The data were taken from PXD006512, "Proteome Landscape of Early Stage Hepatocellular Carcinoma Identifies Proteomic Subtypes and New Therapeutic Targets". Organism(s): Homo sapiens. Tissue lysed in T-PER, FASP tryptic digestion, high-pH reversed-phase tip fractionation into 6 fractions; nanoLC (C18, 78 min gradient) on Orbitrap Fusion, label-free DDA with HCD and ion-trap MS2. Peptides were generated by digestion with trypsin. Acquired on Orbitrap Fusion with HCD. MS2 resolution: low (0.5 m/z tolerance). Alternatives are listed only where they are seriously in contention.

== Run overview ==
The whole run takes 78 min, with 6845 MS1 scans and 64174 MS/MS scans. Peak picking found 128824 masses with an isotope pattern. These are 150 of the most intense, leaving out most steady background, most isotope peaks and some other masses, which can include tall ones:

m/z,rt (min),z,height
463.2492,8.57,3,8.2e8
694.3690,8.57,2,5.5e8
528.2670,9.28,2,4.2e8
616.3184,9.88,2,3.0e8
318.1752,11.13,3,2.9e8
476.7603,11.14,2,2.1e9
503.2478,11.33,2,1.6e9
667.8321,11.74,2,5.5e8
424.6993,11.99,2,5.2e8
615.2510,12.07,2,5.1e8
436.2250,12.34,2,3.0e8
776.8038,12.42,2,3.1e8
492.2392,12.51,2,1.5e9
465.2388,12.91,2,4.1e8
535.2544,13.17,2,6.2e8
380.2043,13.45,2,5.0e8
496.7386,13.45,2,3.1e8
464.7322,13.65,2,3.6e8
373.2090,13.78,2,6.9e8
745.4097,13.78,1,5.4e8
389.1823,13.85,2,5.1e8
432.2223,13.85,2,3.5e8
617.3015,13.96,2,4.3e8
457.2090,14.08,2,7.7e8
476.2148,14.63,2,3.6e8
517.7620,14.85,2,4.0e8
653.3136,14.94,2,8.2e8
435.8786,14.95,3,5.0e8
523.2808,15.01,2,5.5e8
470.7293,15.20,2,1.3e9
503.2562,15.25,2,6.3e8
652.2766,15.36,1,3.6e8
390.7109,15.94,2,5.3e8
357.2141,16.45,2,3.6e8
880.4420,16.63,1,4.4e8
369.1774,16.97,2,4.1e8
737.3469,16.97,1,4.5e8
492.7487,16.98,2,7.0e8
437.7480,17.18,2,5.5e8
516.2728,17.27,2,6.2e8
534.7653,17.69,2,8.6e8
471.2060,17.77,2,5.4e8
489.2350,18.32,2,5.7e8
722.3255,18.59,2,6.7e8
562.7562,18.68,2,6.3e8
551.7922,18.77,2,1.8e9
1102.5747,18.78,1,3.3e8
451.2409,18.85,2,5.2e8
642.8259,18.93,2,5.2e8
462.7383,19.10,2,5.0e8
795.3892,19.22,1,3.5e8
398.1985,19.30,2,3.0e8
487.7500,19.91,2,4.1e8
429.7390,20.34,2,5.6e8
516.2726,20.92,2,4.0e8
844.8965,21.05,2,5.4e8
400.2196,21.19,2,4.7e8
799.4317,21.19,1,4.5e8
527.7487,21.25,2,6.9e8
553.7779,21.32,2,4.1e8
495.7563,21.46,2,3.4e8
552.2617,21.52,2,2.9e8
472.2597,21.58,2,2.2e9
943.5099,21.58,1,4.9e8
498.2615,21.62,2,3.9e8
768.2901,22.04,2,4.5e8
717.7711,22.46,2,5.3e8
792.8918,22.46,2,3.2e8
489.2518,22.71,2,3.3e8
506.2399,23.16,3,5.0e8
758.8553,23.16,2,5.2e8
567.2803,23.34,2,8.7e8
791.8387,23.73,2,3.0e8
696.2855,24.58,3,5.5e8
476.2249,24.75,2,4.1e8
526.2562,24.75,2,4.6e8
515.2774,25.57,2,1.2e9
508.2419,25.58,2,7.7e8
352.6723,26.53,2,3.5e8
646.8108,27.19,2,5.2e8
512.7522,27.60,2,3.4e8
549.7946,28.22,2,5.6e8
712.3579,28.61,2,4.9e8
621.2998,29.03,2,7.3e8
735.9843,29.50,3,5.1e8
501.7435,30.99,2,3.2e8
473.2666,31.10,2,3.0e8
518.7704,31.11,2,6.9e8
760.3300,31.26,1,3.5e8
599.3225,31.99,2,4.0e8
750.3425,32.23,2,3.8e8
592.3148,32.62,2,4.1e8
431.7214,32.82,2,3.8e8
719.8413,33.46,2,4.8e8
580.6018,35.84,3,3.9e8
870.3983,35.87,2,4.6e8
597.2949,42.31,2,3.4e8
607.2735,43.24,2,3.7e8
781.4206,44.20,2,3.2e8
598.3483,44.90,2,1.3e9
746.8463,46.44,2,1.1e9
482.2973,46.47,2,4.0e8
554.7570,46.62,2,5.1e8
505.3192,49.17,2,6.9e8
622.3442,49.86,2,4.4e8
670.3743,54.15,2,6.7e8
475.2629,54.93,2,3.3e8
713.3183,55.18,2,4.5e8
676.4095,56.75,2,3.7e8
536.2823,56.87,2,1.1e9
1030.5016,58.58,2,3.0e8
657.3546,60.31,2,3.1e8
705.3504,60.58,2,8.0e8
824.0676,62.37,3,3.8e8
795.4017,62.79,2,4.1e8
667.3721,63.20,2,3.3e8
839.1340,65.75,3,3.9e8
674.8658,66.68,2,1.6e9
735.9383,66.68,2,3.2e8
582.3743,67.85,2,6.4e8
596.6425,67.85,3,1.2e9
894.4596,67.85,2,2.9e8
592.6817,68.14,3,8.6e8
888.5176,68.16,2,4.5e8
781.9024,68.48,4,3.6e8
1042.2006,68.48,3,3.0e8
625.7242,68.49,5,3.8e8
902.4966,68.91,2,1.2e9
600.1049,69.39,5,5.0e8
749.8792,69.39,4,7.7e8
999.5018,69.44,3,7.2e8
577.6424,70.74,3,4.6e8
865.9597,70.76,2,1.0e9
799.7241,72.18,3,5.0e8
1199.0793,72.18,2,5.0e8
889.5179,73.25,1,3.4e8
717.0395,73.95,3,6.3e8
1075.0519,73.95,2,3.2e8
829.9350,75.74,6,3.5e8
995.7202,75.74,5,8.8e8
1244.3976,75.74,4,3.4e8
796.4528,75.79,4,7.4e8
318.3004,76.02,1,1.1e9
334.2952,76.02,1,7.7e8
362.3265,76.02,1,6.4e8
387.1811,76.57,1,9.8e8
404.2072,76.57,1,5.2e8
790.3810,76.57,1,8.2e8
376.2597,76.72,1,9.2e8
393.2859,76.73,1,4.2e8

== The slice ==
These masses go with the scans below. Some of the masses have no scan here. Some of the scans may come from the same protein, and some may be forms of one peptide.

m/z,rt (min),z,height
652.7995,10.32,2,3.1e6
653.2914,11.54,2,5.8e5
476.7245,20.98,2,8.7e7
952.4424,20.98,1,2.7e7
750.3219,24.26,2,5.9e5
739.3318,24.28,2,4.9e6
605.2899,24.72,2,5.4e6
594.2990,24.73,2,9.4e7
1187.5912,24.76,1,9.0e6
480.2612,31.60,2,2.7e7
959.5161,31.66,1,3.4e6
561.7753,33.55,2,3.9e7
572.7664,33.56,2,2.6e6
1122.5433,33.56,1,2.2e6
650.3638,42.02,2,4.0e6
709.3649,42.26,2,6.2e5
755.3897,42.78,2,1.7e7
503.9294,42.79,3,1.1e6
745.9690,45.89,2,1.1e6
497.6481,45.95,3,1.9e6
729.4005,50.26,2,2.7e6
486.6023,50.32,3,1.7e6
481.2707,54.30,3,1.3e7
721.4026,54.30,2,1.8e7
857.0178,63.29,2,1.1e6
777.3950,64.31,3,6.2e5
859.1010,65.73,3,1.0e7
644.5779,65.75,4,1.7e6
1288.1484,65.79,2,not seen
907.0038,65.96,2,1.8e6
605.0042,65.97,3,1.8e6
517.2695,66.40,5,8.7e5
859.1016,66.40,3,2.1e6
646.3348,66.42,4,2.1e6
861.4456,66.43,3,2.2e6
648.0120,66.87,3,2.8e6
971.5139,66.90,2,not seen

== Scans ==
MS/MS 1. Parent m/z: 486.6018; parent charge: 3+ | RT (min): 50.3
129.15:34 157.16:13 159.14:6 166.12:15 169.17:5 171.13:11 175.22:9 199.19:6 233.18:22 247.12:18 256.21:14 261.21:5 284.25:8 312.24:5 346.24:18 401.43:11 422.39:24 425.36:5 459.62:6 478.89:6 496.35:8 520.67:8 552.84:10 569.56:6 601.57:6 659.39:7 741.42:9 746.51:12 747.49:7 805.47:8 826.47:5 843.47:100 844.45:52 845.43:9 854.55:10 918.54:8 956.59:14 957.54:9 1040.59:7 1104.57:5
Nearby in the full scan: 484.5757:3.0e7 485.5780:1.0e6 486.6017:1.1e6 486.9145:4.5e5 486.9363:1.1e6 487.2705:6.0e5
Rank 1: GVVVM[+15.9949]IPSYALHR 99%
Annotated peaks: 843.47: y7 | 844.45: y7 M+1 | 129.15: a2 | 422.39: y7(2+) | 956.59: y8 | 256.21: b3 | 157.16: b2 | 746.51: y6 | 957.54: y8 M+1 | 175.22: y1 | 496.35: y4 | 659.39: y5 | 747.49: y6 M+1 | 478.89: y8(2+) | 425.36: y3 | 312.24: y2 | 826.47: y7-NH3

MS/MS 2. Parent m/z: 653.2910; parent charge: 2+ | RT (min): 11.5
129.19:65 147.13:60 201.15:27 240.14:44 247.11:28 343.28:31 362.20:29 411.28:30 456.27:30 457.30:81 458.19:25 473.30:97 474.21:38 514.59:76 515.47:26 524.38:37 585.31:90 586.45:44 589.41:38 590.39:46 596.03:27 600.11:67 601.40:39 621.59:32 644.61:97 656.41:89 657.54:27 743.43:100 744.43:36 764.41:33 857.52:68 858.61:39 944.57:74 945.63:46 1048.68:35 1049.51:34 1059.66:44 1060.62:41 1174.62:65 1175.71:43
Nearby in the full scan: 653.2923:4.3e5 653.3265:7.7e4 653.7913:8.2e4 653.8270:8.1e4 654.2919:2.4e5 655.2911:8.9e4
Rank 1: MN[+0.9840]DSNSAGAGGPVK 98%
Annotated peaks: 743.43: y9 | 644.61: p-H2O(2+) | 585.31: y7 | 656.41: y8 | 457.30: y5 | 944.57: y11 | 857.52: y10 | 1174.62: y13 | 129.19: y1-H2O | 147.13: y1 | 945.63: y11 M+1 | 1059.66: y12 | 586.45: y7 M+1 | 1175.71: y13 M+1 | 858.61: y10 M+1 | 744.43: y9 M+1 | 343.28: y3 | 362.20: b3 | 247.11: b2 | 657.54: y8 M+1 | 458.19: y5 M+1

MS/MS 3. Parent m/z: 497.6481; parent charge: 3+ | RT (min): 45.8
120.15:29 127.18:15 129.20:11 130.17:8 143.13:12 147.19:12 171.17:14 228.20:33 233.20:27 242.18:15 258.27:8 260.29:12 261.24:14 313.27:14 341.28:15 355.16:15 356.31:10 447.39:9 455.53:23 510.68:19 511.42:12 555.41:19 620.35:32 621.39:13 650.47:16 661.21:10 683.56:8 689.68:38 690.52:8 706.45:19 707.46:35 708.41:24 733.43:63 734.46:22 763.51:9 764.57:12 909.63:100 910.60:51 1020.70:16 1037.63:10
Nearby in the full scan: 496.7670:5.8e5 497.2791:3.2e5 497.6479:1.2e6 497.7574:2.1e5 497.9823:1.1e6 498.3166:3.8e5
Rank 1: LGGLLQPEKPVVLK 99%
Annotated peaks: 909.63: y8 | 910.60: y8 M+1 | 689.68: y13(2+) | 228.20: b3 | 455.53: y8(2+) | 555.41: y5 | 1020.70: y9-NH3 | 341.28: b4 | 242.18: y2-H2O | 313.27: a4 | 171.17: b2 | 260.29: y2 | 147.19: y1 | 143.13: a2 | 129.20: y1-H2O | 661.21: y12(2+) | 1037.63: y9 | 683.56: y6

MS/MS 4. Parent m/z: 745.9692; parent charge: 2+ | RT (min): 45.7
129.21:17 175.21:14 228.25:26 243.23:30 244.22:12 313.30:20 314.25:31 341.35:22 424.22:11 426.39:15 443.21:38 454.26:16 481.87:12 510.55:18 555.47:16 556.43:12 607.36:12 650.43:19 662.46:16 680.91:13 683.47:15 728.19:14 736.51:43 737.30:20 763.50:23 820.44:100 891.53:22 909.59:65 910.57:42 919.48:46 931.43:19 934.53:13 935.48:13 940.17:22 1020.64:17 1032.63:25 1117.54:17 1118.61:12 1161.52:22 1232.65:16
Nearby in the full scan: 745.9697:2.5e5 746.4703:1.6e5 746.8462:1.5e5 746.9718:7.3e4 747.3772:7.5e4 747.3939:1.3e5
Same neutral mass as scan 3, in a different charge state and at about the same time. The peaks in common include scan 3's b3, y5, y6 and y8.
Rank 1: LGGLLQPEKPVVLK 90%
Annotated peaks: 909.59: y8 | 919.48: b9-NH3 | 736.51: p-H2O(2+) | 910.57: y8 M+1 | 243.23: y2-NH3 | 228.25: b3 | 341.35: b4 or y3-H2O | 891.53: y8-H2O | 313.30: a4 | 510.55: y9-H2O(2+) | 1020.64: y9-NH3 | 129.21: y1-H2O | 454.26: b5 | 555.47: y5 | 662.46: b7-NH3 | 426.39: a5 | 683.47: y6

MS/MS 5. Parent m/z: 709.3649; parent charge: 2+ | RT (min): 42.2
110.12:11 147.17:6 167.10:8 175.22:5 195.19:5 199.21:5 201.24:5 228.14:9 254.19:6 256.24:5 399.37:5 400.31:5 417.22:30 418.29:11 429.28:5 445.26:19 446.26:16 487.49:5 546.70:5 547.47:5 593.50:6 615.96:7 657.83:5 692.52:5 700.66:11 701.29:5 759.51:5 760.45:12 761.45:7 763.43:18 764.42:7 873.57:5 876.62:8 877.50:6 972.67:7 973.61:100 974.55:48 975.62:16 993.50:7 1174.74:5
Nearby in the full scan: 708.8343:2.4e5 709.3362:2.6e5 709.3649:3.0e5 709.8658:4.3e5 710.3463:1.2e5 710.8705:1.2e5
Rank 1: YSGHPLGLFPSSR 99%
Annotated peaks: 973.61: y9 | 974.55: y9 M+1 | 417.22: a4 | 445.26: b4 | 763.43: y7 | 446.26: y4 | 700.66: p-H2O(2+) | 110.12: H immonium | 876.62: y8 | 972.67: b9 | 764.42: y7 M+1 | 593.50: y5 | 877.50: y8 M+1 | 429.28: y4-NH3 | 175.22: y1 | 487.49: y9(2+)

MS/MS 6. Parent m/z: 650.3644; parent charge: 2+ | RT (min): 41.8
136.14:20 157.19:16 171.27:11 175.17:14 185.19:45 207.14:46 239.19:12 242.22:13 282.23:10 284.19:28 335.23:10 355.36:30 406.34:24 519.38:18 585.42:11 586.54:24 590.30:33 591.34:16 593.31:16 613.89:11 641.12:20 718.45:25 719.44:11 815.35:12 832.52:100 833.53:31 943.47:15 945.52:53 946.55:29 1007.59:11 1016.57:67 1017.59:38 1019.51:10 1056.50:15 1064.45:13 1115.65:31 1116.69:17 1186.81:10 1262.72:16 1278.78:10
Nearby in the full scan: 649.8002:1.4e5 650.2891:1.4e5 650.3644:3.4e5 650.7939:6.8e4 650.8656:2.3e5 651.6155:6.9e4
Rank 1: IAVAINQAIAC[+57.0215]R 99%
Annotated peaks: 832.52: y7 | 1016.57: y9 | 945.52: y8 | 185.19: b2 | 1017.59: y9 M+1 | 590.30: y5 | 833.53: y7 M+1 | 1115.65: y10 | 355.36: b4 | 946.55: y8 M+1 | 284.19: b3 | 718.45: y6 | 406.34: y3 | 519.38: y4 | 1116.69: y10 M+1 | 157.19: a2 or y1-H2O | 591.34: y5 M+1 | 175.17: y1 | 815.35: y7-NH3 | 719.44: y6 M+1 | 1186.81: y11 | 335.23: y2

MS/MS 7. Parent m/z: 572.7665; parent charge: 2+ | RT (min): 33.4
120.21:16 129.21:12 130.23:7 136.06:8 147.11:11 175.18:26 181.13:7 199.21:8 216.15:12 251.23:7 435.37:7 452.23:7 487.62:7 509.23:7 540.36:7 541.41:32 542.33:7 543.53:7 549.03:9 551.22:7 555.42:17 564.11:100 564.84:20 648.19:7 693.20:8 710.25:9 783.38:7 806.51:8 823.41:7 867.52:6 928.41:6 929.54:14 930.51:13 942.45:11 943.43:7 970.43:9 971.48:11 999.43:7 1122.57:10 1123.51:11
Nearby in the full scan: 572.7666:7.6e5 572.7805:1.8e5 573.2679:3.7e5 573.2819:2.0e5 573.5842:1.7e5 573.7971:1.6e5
Rank 1: QATEEELFR plus a sodium ion in place of a proton (+21.982 Da), site not determined 90%
Annotated peaks: 175.18: y1 | 120.21: F immonium | 942.45: a8 | 970.43: b8 | 710.25: b6 | 693.20: b6-NH3 or y5 | 806.51: b7-NH3 | 823.41: b7 | 999.43: y8-NH3 | 435.37: y3 | 452.23: b4 | 928.41: y7-NH3

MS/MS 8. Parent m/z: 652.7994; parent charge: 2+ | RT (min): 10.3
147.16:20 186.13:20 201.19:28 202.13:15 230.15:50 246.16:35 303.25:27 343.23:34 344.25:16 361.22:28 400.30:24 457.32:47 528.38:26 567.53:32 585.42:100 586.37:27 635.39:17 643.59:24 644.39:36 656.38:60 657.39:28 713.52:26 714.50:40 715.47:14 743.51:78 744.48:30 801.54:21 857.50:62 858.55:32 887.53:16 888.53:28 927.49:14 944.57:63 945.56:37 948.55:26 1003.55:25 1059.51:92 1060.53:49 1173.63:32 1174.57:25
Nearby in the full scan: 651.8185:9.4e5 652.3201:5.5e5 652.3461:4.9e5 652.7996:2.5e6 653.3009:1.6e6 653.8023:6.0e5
Against scan 2, the neutral mass is about 0.98 Da lighter. Shared peaks include scan 2's y1, y3, y5, y7, y8, y9, y10 and y11.
Rank 1: MNDSNSAGAGGPVK 99%
Annotated peaks: 585.42: y7 | 1059.51: y12 or b12 | 743.51: y9 | 944.57: y11 | 857.50: y10 | 656.38: y8 | 457.32: y5 | 945.56: y11 M+1 | 246.16: b2 or y2 | 343.23: y3 | 1173.63: y13 | 858.55: y10 M+1 | 744.48: y9 M+1 | 361.22: b3 | 657.39: y8 M+1 | 586.37: y7 M+1 | 528.38: y6 | 1174.57: y13 M+1 | 400.30: y4 | 147.16: y1 | 887.53: b10-H2O | 927.49: y11-NH3

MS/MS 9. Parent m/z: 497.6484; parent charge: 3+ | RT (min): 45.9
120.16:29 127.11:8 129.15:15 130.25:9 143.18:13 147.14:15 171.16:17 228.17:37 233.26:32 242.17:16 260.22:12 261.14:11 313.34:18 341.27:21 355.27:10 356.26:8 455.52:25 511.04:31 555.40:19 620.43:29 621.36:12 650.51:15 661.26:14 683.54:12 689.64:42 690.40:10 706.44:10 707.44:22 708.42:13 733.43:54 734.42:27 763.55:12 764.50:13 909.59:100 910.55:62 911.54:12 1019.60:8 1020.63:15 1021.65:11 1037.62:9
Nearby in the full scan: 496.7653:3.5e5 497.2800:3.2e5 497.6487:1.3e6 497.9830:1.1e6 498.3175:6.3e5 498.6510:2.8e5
The same neutral mass as scan 4, in a different charge state and at about the same time. The peaks in common include that scan's b3, y5, y6 and y8.
Rank 1: LGGLLQPEKPVVLK 99%
Annotated peaks: 909.59: y8 | 910.55: y8 M+1 | 689.64: y13(2+) | 228.17: b3 | 455.52: y8(2+) | 341.27: b4 | 555.40: y5 | 171.16: b2 | 242.17: y2-H2O | 1020.63: y9-NH3 | 147.14: y1 | 129.15: y1-H2O | 661.26: y12(2+) | 143.18: a2 | 260.22: y2 | 683.54: y6 | 1021.65: y9-NH3 M+1 | 1037.62: y9 | 1019.60: y9-H2O

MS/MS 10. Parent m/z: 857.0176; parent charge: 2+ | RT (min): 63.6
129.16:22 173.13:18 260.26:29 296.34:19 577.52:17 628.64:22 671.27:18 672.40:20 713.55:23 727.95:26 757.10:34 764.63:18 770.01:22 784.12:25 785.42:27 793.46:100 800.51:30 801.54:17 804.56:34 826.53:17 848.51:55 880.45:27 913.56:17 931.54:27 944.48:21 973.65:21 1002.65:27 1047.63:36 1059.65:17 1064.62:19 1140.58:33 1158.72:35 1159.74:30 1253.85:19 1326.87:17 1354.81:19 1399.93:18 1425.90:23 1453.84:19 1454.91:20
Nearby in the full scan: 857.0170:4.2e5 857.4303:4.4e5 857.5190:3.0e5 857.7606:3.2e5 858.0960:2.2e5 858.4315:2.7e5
Rank 1: LSLGGLLQPEKPVVLK plus a sodium ion in place of a proton (+21.982 Da), site not determined 90%
Annotated peaks: 1158.72: b11 | 757.10: y14(2+) | 1140.58: b11-H2O | 800.51: y15(2+) | 1159.74: b11 M+1 | 260.26: y2 | 1002.65: a10 | 931.54: y8 | 784.12: b15(2+) | 1425.90: a14 | 129.16: y1-H2O | 628.64: b12(2+) | 672.40: y12(2+) | 1454.91: b14 M+1 | 296.34: b3-H2O | 1354.81: b13 | 1453.84: b14 | 173.13: a2 | 1399.93: y13 | 764.63: b8-H2O | 1326.87: a13 | 1059.65: y9 | 913.56: y8-H2O

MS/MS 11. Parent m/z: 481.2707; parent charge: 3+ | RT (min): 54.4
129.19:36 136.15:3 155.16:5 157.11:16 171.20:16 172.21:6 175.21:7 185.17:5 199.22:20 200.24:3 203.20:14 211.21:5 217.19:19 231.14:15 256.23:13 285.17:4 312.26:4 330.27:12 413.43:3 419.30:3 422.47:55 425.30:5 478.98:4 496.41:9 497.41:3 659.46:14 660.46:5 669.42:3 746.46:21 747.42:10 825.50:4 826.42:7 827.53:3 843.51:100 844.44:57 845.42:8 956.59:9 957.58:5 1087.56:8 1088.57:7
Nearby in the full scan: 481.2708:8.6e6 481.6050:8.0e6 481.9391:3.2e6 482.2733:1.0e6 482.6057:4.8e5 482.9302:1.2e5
Against scan 1, the neutral mass is about 15.99 Da lighter. Shared peaks include that scan's y3, y4, y5, y6, y7, y7(2+), y8 and y8(2+).
Rank 1: GVVVMIPSYALHR 99%
Annotated peaks: 843.51: y7 | 844.44: y7 M+1 | 422.47: y7(2+) | 129.19: a2 | 746.46: y6 | 157.11: b2 | 659.46: y5 | 256.23: b3 | 330.27: y5(2+) | 747.42: y6 M+1 | 956.59: y8 | 496.41: y4 | 1087.56: y9 | 175.21: y1 | 1088.57: y9 M+1 | 957.58: y8 M+1 | 660.46: y5 M+1 | 425.30: y3 | 312.26: y2 | 478.98: y8(2+) | 825.50: y7-H2O | 413.43: y7-H2O(2+) | 136.15: Y immonium | 497.41: y4 M+1

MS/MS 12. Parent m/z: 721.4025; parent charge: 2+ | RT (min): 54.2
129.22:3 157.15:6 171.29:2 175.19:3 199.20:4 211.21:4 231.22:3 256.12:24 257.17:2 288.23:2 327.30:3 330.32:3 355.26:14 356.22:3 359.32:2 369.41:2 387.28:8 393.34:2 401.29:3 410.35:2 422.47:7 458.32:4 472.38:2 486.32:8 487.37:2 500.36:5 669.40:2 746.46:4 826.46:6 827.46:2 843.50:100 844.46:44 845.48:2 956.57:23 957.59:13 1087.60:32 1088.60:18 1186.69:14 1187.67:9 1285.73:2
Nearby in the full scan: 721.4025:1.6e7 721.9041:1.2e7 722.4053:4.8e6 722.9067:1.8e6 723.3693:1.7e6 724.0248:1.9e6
The same neutral mass as scan 11, at another charge and at about the same time. Shared peaks include scan 11's b3, y1, y6, y7, y7(2+), y8 and y9.
Rank 1: GVVVMIPSYALHR 99%
Annotated peaks: 843.50: y7 | 844.46: y7 M+1 | 1087.60: y9 | 256.12: b3 | 956.57: y8 | 1088.60: y9 M+1 | 1186.69: y10 | 355.26: b4 | 957.59: y8 M+1 | 1187.67: y10 M+1 | 486.32: b5 | 422.47: y7(2+) | 826.46: y7-NH3 | 458.32: a5 | 746.46: y6 | 175.19: y1 | 129.22: a2 | 327.30: a4 | 356.22: b4 M+1 | 827.46: y7-NH3 M+1 | 487.37: b5 M+1 | 1285.73: y11

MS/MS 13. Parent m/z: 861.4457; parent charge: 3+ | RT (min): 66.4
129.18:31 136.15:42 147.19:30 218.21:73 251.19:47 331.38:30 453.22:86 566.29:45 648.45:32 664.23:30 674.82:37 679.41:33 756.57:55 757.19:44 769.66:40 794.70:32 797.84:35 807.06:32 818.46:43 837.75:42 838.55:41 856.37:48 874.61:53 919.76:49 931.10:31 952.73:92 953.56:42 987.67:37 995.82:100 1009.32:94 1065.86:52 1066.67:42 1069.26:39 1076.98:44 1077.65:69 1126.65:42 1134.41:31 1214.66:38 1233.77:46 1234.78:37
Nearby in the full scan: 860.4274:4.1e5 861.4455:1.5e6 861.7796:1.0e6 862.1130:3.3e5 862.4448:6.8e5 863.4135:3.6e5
Rank 1: WEHLIYQFGGHHELIEYVIAK 99%
Annotated peaks: 995.82: b16(2+) | 1009.32: y17(2+) | 952.73: y16(2+) | 453.22: b3 | 218.21: y2 | 1077.65: y9 | 756.57: y19(3+) | 874.61: b14(2+) | 1065.86: y18(2+) | 566.29: b4 | 1076.98: b17(2+) | 1126.65: b18(2+) | 136.15: Y immonium | 1214.66: y10 | 679.41: b5 | 807.06: y14(2+) | 931.10: b15(2+) | 129.18: y1-H2O | 1134.41: y19(2+) | 147.19: y1 | 331.38: y3 | 664.23: b16(3+)

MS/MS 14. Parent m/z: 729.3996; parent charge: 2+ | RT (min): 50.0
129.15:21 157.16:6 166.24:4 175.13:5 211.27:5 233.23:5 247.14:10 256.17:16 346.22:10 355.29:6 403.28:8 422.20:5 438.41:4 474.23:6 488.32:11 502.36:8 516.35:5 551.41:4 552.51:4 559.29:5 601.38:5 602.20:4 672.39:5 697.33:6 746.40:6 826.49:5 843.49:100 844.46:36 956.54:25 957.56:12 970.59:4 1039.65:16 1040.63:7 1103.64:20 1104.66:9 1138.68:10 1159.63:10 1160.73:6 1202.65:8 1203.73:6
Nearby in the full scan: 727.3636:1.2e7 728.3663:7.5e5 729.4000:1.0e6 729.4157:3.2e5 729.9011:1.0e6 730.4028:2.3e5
Same neutral mass as scan 1, at another charge and at about the same time. Shared peaks include scan 1's b3, y1, y6, y7, y7(2+) and y8.
Rank 1: GVVVM[+15.9949]IPSYALHR 99%
Annotated peaks: 843.49: y7 | 844.46: y7 M+1 | 956.54: y8 | 129.15: a2 | 1103.64: y9 | 256.17: b3 | 957.56: y8 M+1 | 1104.66: y9 M+1 | 1202.65: y10 | 502.36: b5 | 355.29: b4 | 1203.73: y10 M+1 | 474.23: a5 | 746.40: y6 | 422.20: y7(2+) | 826.49: y7-NH3 | 175.13: y1 | 552.51: y9(2+)

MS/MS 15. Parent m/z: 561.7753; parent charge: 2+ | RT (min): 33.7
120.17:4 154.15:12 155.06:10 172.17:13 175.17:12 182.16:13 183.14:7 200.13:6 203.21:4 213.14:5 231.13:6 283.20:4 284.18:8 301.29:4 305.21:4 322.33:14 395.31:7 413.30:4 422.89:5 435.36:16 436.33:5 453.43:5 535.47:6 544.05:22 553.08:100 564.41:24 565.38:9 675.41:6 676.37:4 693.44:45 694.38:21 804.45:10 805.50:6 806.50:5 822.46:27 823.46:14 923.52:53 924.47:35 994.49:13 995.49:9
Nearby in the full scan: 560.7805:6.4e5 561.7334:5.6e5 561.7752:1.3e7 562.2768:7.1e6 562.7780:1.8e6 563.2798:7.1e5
Rank 1: QATEEELFR 99%
Annotated peaks: 553.08: p-H2O(2+) | 923.52: y7 | 693.44: y5 | 924.47: y7 M+1 | 822.46: y6 | 564.41: y4 | 694.38: y5 M+1 | 435.36: y3 | 823.46: y6 M+1 | 322.33: y2 | 994.49: y8 | 182.16: b2-H2O | 172.17: a2 | 175.17: y1 | 804.45: y6-H2O | 995.49: y8 M+1 | 565.38: y4 M+1 | 284.18: b3-NH3 | 200.13: b2 | 675.41: y5-H2O | 436.33: y3 M+1 | 453.43: y7-H2O(2+) | 301.29: b3 | 305.21: y2-NH3 | 120.17: F immonium | 413.30: b4-NH3 | 283.20: b3-H2O

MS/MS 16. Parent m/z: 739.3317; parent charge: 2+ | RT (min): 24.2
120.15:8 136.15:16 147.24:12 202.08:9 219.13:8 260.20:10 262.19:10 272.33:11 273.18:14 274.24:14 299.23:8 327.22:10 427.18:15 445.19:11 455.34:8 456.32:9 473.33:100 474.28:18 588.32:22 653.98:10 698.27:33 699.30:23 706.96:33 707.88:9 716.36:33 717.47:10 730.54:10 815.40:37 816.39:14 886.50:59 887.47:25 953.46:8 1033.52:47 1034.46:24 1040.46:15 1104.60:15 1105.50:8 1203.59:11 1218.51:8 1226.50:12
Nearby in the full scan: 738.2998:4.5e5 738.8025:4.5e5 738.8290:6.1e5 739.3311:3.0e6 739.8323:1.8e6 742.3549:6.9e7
Rank 1: GDSGGAFAVQDPNDK 99%
Annotated peaks: 473.33: y4 | 886.50: y8 | 1033.52: y9 | 815.40: y7 | 716.36: y6 | 887.47: y8 M+1 | 1034.46: y9 M+1 | 588.32: y5 | 474.28: y4 M+1 | 427.18: b6-H2O | 1104.60: y10 | 816.39: y7 M+1 | 147.24: y1 | 445.19: b6 | 717.47: y6 M+1 | 262.19: y2 | 260.20: b3 | 730.54: p-H2O(2+) | 456.32: y4-NH3 | 1105.50: y10 M+1 | 1218.51: y12 | 120.15: F immonium | 455.34: y4-H2O | 299.23: b4-H2O

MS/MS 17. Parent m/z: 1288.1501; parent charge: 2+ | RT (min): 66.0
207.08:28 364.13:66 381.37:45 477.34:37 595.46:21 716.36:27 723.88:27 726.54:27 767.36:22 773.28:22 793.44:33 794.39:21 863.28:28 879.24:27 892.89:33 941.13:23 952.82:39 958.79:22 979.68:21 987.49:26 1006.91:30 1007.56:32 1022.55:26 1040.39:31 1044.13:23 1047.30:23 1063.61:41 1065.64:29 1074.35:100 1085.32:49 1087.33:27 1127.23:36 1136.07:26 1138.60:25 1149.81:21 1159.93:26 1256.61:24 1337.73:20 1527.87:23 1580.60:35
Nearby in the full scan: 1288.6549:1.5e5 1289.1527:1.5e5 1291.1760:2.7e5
Rank 1: AYEIIC[+57.0215]QTMQENSTLVVTLPHK 90%
Annotated peaks: 364.13: b3 | 381.37: y3 | 477.34: b4 | 793.44: y7 | 1007.56: y9 | 207.08: a2 | 979.68: b8 | 794.39: y7 M+1 | 595.46: y5 | 1337.73: y12

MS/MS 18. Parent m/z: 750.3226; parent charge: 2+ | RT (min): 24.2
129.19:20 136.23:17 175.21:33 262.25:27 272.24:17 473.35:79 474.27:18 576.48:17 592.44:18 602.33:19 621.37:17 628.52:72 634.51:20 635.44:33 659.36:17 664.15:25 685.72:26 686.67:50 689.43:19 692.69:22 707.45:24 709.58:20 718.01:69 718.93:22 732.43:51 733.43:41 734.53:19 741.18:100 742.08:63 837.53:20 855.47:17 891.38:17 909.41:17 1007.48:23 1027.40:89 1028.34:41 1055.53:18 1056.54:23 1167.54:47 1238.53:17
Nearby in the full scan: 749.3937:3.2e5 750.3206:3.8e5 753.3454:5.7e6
Rank 1: GDSGGAFAVQDPNDK and a sodium ion in place of a proton (+21.982 Da), position not fixed by the fragments 40%
Annotated peaks: 741.18: p-H2O(2+) | 1027.40: b11 | 473.35: y4 | 1028.34: b11 M+1 | 262.25: y2 | 837.53: y7 | 129.19: y1-H2O | 592.44: b7 or y11(2+) | 474.27: y4 M+1 | 1055.53: y9 | 1238.53: b13 | 891.38: y8-NH3

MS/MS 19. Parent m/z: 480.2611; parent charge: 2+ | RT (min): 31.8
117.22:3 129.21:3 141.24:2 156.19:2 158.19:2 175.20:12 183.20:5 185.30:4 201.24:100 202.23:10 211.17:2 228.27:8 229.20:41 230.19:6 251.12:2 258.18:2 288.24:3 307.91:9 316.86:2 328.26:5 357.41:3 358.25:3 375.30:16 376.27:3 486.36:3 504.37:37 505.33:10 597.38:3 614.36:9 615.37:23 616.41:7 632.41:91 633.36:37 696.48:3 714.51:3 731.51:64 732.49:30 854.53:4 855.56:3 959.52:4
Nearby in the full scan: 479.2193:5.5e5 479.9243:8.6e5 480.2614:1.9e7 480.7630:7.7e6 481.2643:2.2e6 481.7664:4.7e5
Rank 1: DLVQESLR 99%
Annotated peaks: 201.24: a2 | 632.41: y5 | 731.51: y6 | 229.20: b2 | 633.36: y5 M+1 | 504.37: y4 | 732.49: y6 M+1 | 615.37: y5-NH3 | 375.30: y3 | 175.20: y1 | 505.33: y4 M+1 | 307.91: y5-H2O(2+) | 614.36: y5-H2O | 616.41: y5-NH3 M+1 | 328.26: b3 | 288.24: y2 | 714.51: y6-NH3 | 486.36: y4-H2O | 376.27: y3 M+1 | 316.86: y5(2+) | 211.17: b2-H2O | 158.19: y1-NH3

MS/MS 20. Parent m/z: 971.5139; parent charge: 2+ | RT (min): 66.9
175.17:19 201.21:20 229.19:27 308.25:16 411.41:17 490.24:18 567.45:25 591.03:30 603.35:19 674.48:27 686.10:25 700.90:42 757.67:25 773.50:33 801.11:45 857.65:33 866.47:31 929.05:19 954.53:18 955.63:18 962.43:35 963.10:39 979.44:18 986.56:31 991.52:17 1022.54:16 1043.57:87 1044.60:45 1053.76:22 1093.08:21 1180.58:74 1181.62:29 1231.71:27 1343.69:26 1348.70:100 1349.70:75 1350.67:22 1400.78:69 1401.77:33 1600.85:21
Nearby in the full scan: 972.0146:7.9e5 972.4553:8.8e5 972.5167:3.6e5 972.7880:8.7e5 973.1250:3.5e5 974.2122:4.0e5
Rank 1: EVLSLGYHGNVVALWER 99%
Annotated peaks: 1043.57: y9 | 1180.58: y10 | 1400.78: y12 | 1044.60: y9 M+1 | 801.11: y14(2+) | 700.90: y12(2+) | 962.43: p-H2O(2+) | 1401.77: y12 M+1 | 773.50: y6 | 857.65: y15(2+) | 986.56: y8 | 591.03: y10(2+) | 1181.62: y10 M+1 | 229.19: b2 | 674.48: y5 | 1343.69: y11 | 757.67: y13(2+) | 1600.85: y14 | 201.21: a2 | 175.17: y1 | 603.35: y4 | 490.24: y3 | 411.41: b4-H2O

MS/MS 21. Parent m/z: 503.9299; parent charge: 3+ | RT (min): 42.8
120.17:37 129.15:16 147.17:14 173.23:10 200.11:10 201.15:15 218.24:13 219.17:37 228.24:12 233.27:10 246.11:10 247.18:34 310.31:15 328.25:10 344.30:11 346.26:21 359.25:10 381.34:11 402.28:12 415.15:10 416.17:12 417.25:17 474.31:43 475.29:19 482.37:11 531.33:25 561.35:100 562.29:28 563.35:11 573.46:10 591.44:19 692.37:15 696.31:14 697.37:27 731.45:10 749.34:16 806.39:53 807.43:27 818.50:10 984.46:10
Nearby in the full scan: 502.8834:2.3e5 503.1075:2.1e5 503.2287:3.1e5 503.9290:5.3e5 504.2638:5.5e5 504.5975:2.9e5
Rank 1: VFVTSGLGGMSGAQAK 99%
Annotated peaks: 561.35: y6 | 806.39: y9 | 474.31: y5 | 219.17: a2 | 120.17: F immonium | 247.18: b2 | 562.29: y6 M+1 | 807.43: y9 M+1 | 346.26: y3 or b3 | 591.44: b6 | 417.25: y4 | 749.34: y8 | 129.15: y1-H2O | 692.37: y7 | 201.15: y2-NH3 | 147.17: y1 | 218.24: y2 | 381.34: b8(2+) | 818.50: b9 | 328.25: b3-H2O or y3-H2O

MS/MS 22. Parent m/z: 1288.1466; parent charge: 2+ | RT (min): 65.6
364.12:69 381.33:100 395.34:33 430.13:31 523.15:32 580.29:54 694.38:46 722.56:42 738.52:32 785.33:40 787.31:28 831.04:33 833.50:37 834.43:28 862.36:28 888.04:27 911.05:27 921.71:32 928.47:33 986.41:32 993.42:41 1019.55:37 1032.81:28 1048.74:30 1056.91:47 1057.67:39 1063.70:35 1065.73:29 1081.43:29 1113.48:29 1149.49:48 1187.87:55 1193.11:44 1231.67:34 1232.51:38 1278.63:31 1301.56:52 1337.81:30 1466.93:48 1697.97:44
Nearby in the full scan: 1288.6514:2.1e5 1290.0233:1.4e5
The same precursor as scan 17 and at about the same time. The peaks in common include that scan's b3, y3 and y12.
Rank 1: AYEIIC[+57.0215]QTMQENSTLVVTLPHK 90%
Annotated peaks: 381.33: y3 | 364.12: b3 | 694.38: y6 | 1697.97: y15 | 993.42: y17(2+) | 1337.81: y12

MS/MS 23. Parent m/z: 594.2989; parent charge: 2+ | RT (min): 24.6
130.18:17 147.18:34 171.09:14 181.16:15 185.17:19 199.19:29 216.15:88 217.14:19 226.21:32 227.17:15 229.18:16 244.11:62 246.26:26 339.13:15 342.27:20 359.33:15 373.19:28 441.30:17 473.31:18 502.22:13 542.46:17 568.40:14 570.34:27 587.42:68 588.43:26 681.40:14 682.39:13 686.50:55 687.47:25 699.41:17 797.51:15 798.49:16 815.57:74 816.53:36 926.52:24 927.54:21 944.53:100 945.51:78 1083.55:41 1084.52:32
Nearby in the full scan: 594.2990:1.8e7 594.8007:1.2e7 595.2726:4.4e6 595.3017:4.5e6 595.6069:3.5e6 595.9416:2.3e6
Rank 1: NEEEVNNLVK 99%
Annotated peaks: 944.53: y8 | 216.15: a2 | 815.57: y7 | 587.42: y5 | 244.11: b2 | 686.50: y6 | 816.53: y7 M+1 | 147.18: y1 | 226.21: b2-H2O | 373.19: b3 | 570.34: y5-NH3 | 246.26: y2 | 588.43: y5 M+1 | 687.47: y6 M+1 | 926.52: y8-H2O | 342.27: y3-NH3 | 473.31: y4 | 130.18: y1-NH3 | 798.49: y7-NH3 | 229.18: y2-NH3 | 797.51: y7-H2O | 359.33: y3 | 502.22: b4

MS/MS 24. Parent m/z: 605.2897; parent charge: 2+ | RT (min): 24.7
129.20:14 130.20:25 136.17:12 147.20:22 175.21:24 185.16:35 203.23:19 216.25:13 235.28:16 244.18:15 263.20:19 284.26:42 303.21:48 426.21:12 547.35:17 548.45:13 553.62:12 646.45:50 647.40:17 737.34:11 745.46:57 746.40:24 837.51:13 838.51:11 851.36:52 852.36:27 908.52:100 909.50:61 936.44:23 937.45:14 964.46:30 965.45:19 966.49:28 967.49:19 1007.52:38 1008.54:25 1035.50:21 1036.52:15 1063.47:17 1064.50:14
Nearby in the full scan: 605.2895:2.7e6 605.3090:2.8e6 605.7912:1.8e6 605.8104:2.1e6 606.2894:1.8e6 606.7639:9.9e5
Compared with scan 23, this peptide measures about 21.98 Da heavier. Recurring here: scan 23's b2 and y1. Moved by the same mass: scan 23's y7 to 837.51, y8 to 966.49.
Rank 1: NEEEVNNLVK plus a sodium ion in place of a proton (+21.982 Da), site not determined 90%
Annotated peaks: 851.36: b7 | 964.46: b8 | 966.49: y8 | 852.36: b7 M+1 | 130.20: y1-NH3 | 936.44: a8 | 147.20: y1 | 1035.50: a9 | 967.49: y8 M+1 | 965.45: b8 M+1 | 1063.47: b9 | 244.18: b2 | 1064.50: b9 M+1 | 129.20: y1-H2O | 837.51: y7 | 216.25: a2 | 737.34: b6

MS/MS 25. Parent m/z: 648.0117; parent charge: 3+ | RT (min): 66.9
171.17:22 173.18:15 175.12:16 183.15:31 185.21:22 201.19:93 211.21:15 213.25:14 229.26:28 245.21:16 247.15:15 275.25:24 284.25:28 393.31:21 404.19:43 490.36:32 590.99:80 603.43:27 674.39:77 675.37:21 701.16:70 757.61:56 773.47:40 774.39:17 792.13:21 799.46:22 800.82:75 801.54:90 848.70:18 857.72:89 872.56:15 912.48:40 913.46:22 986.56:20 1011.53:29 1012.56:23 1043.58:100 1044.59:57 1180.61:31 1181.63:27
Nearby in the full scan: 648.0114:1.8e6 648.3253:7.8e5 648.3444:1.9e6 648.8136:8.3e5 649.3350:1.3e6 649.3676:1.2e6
The same neutral mass as scan 20, in a different charge state and at about the same time. Recurring here: scan 20's y8, y9, y10, y10(2+), y12(2+), y13(2+), y14(2+) and y15(2+).
Rank 1: EVLSLGYHGNVVALWER 99%
Annotated peaks: 1043.58: y9 | 201.19: a2 | 857.72: y15(2+) | 590.99: y10(2+) | 674.39: y5 | 800.82: y14(2+) | 701.16: y12(2+) | 1044.59: y9 M+1 | 757.61: y13(2+) | 773.47: y6 | 490.36: y3 | 1180.61: y10 | 229.26: b2 | 603.43: y4 | 1181.63: y10 M+1 | 792.13: y14-H2O(2+) | 675.37: y5 M+1 | 986.56: y8 | 848.70: y15-H2O(2+) | 774.39: y6 M+1 | 175.12: y1 | 872.56: y7 | 211.21: b2-H2O

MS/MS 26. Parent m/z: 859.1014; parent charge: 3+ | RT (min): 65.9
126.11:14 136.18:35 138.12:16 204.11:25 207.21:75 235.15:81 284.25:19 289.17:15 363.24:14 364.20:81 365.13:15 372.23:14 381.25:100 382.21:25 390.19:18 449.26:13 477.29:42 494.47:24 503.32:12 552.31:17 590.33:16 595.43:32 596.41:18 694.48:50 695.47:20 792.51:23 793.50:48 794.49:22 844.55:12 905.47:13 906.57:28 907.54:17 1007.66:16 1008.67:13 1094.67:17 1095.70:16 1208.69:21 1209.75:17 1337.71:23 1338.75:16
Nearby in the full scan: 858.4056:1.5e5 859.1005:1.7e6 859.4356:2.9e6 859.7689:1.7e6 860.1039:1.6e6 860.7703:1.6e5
The same neutral mass as scan 17, in a different charge state and at about the same time. The peaks in common include scan 17's b3, b4, y3, y5, y7, y9 and y12.
Rank 1: AYEIIC[+57.0215]QTMQENSTLVVTLPHK 99%
Annotated peaks: 381.25: y3 | 235.15: b2 | 364.20: b3 | 207.21: a2 | 694.48: y6 | 793.50: y7 | 477.29: b4 | 136.18: Y immonium | 595.43: y5 | 906.57: y8 | 382.21: y3 M+1 | 494.47: y4 | 1337.71: y12 | 794.49: y7 M+1 | 1208.69: y11 | 695.47: y6 M+1 | 284.25: y2 | 1209.75: y11 M+1 | 1094.67: y10 | 907.54: y8 M+1 | 1007.66: y9 | 590.33: b5 | 1338.75: y12 M+1 | 365.13: b3 M+1 | 363.24: y3-H2O | 449.26: a4 | 1008.67: y9 M+1

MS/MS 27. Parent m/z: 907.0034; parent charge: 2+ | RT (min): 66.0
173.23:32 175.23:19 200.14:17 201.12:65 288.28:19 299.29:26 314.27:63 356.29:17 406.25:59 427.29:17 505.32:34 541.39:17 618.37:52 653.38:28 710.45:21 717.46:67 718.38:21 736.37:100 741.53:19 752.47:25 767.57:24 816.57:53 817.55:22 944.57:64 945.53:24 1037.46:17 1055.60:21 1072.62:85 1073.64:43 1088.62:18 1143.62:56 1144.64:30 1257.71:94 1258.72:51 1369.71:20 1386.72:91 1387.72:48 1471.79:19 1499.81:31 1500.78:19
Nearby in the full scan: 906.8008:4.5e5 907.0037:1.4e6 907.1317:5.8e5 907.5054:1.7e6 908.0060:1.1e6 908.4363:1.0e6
Rank 1: SLLLENAQQVVLVC[+57.0215]AR 99%
Annotated peaks: 1257.71: y11 | 1386.72: y12 | 1072.62: y9 | 717.46: y6 | 201.12: b2 | 944.57: y8 | 314.27: b3 | 406.25: y3 | 1143.62: y10 | 816.57: y7 | 618.37: y5 | 1258.72: y11 M+1 | 1387.72: y12 M+1 | 1073.64: y9 M+1 | 505.32: y4 | 173.23: a2 | 1499.81: y13 | 1144.64: y10 M+1 | 653.38: b6-NH3 | 945.53: y8 M+1 | 817.55: y7 M+1 | 1055.60: y9-NH3 | 718.38: y6 M+1 | 1369.71: y12-NH3 | 1500.78: y13 M+1 | 175.23: y1 | 741.53: b7 | 427.29: b4

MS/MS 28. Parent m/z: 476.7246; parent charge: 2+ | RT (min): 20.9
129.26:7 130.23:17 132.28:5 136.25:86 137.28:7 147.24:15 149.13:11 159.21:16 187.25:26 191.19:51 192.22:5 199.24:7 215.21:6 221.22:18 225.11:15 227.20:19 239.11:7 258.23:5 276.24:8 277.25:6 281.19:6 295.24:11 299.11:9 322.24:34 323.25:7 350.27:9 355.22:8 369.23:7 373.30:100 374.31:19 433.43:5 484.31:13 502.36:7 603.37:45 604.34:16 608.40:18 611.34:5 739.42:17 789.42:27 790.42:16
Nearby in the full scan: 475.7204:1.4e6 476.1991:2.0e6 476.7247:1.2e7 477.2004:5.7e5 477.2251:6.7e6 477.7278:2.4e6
Rank 1: YWTEPEK 99%
Annotated peaks: 373.30: y3 | 603.37: y5 | 322.24: a2 | 789.42: y6 | 374.31: y3 M+1 | 130.23: y1-NH3 | 159.21: W immonium | 604.34: y5 M+1 | 790.42: y6 M+1 | 147.24: y1 | 484.31: y4-H2O | 350.27: b2 | 276.24: y2 | 355.22: y3-H2O | 129.26: y1-H2O | 502.36: y4 | 258.23: y2-H2O

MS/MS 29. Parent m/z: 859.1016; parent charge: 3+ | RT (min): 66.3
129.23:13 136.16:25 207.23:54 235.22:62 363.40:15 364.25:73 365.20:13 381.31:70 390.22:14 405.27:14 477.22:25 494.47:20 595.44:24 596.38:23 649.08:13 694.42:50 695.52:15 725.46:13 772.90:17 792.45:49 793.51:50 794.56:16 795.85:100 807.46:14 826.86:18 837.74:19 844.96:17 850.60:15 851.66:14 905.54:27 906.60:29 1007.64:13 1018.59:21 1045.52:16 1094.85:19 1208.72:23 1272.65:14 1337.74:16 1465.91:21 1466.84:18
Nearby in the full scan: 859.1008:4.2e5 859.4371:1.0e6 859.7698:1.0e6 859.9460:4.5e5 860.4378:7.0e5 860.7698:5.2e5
Same precursor as scan 26 and at about the same time. Recurring here: that scan's y5, y6, y7, y8, y9, y10, y11 and y12.
Rank 1: AYEIIC[+57.0215]QTMQENSTLVVTLPHK 99%
Annotated peaks: 364.25: b3 | 381.31: y3 | 235.22: b2 | 207.23: a2 | 694.42: y6 | 793.51: y7 | 906.60: y8 | 477.22: b4 | 136.16: Y immonium | 595.44: y5 | 1208.72: y11 | 1465.91: y13 | 494.47: y4 | 1094.85: y10 | 1466.84: y13 M+1 | 1337.74: y12 | 794.56: y7 M+1 | 363.40: y3-H2O | 695.52: y6 M+1 | 365.20: b3 M+1 | 129.23: y1-H2O | 1007.64: y9

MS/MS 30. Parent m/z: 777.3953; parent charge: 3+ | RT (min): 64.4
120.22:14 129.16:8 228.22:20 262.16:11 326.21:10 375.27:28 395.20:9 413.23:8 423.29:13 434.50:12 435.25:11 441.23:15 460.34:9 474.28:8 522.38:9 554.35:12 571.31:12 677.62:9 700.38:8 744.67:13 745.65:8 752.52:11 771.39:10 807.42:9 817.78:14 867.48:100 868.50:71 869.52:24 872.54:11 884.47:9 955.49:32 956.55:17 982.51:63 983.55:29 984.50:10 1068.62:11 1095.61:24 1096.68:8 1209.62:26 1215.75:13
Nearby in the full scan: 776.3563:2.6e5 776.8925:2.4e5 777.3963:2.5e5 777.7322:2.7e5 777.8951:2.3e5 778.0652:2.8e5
Rank 1: INFLVNN[+0.9840]GGGQFLSPAEHISSK 80% / INFLVN[+0.9840]NGGGQFLSPAEHISSK 15%
Too few site-determining ions to place the modification firmly.
Annotated peaks (top candidate): 868.50: y8 | 955.49: y9 | 375.27: b3 | 869.52: y8 M+1 | 228.22: b2 | 956.55: y9 M+1 | 120.22: F immonium | 1215.75: y11 | 571.31: y5 | 554.35: y5-NH3 | 1068.62: y10 | 872.54: y17(2+) | 771.39: y7 | 460.34: a4 | 700.38: y6 | 129.16: y1-H2O

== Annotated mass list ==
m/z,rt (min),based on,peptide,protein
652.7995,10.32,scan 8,MNDSNSAGAGGPVK,RAB8B
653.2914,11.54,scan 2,MN[+0.9840]DSNSAGAGGPVK,RAB8B
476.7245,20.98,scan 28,YWTEPEK,CYP3A4 (or a close relative)
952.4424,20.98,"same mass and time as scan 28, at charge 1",YWTEPEK,CYP3A4 (or a close relative)
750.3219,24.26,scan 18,GDSGGAFAVQDPNDK with a sodium ion in place of a proton (+21.982 Da); the site is not settled (only a guess),"C1S, if the peptide is right"
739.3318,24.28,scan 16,GDSGGAFAVQDPNDK,C1S
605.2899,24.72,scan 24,"NEEEVNNLVK and a sodium ion in place of a proton (+21.982 Da), position not fixed by the fragments",PECR
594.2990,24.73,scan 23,NEEEVNNLVK,PECR
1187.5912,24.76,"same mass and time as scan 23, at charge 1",NEEEVNNLVK,PECR
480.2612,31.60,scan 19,DLVQESLR,UROC1
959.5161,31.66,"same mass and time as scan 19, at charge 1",DLVQESLR,UROC1
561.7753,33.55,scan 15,QATEEELFR,AMDHD1
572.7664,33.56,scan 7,QATEEELFR + a sodium ion in place of a proton (+21.982 Da) (site open),AMDHD1
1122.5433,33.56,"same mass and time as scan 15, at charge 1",QATEEELFR,AMDHD1
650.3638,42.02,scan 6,IAVAINQAIAC[+57.0215]R,UROC1
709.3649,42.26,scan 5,YSGHPLGLFPSSR,UROC1
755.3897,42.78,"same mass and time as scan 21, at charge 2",VFVTSGLGGMSGAQAK,UROC1
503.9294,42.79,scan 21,VFVTSGLGGMSGAQAK,UROC1
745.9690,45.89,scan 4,LGGLLQPEKPVVLK,CYP3A4
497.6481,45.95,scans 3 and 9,LGGLLQPEKPVVLK,CYP3A4
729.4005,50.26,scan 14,GVVVM[+15.9949]IPSYALHR,CYP3A4
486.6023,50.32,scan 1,GVVVM[+15.9949]IPSYALHR,CYP3A4
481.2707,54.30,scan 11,GVVVMIPSYALHR,CYP3A4
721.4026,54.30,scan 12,GVVVMIPSYALHR,CYP3A4
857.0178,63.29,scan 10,LSLGGLLQPEKPVVLK with a sodium ion in place of a proton (+21.982 Da) (unlocalised),CYP3A4
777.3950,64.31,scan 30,INFLVNN[+0.9840]GGGQFLSPAEHISSK (site uncertain),PECR
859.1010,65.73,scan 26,AYEIIC[+57.0215]QTMQENSTLVVTLPHK,UROC1
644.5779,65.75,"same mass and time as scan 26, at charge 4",AYEIIC[+57.0215]QTMQENSTLVVTLPHK,UROC1
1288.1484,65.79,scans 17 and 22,AYEIIC[+57.0215]QTMQENSTLVVTLPHK,UROC1
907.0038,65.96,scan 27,SLLLENAQQVVLVC[+57.0215]AR,AMDHD1
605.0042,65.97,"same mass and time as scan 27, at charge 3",SLLLENAQQVVLVC[+57.0215]AR,AMDHD1
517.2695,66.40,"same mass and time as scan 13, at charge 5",WEHLIYQFGGHHELIEYVIAK,AMDHD1
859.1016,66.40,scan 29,AYEIIC[+57.0215]QTMQENSTLVVTLPHK,UROC1
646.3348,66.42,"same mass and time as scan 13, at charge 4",WEHLIYQFGGHHELIEYVIAK,AMDHD1
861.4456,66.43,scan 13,WEHLIYQFGGHHELIEYVIAK,AMDHD1
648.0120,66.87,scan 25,EVLSLGYHGNVVALWER,UROC1
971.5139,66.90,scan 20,EVLSLGYHGNVVALWER,UROC1

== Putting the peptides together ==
- Scans 1, 3, 4, 9, 10, 11, 12, 14 and 28: 4 peptides of Cytochrome P450 3A4 (CYP3A4, P08684). These scans cover residues 391-403, 407-413 and 477-492 of its 503 residues. 1 of the peptides could also come from a close relative.
- Scans 5, 6, 17, 19, 20, 21, 22, 25, 26 and 29: 6 peptides of Urocanate hydratase (UROC1, Q96N76). These scans cover residues 157-169, 243-258, 308-324, 377-384, 522-533 and 642-663 of its 676 residues.
- Scans 7, 13, 15 and 27: 3 peptides of Probable imidazolonepropionase (AMDHD1, Q96NU7). These scans cover residues 6-21, 128-136 and 399-419 of its 426 residues.
- Scans 23, 24 and 30: 2 peptides of Peroxisomal trans-2-enoyl-CoA reductase (PECR, Q9BY49). These scans cover residues 83-92 and 101-122 of its 303 residues.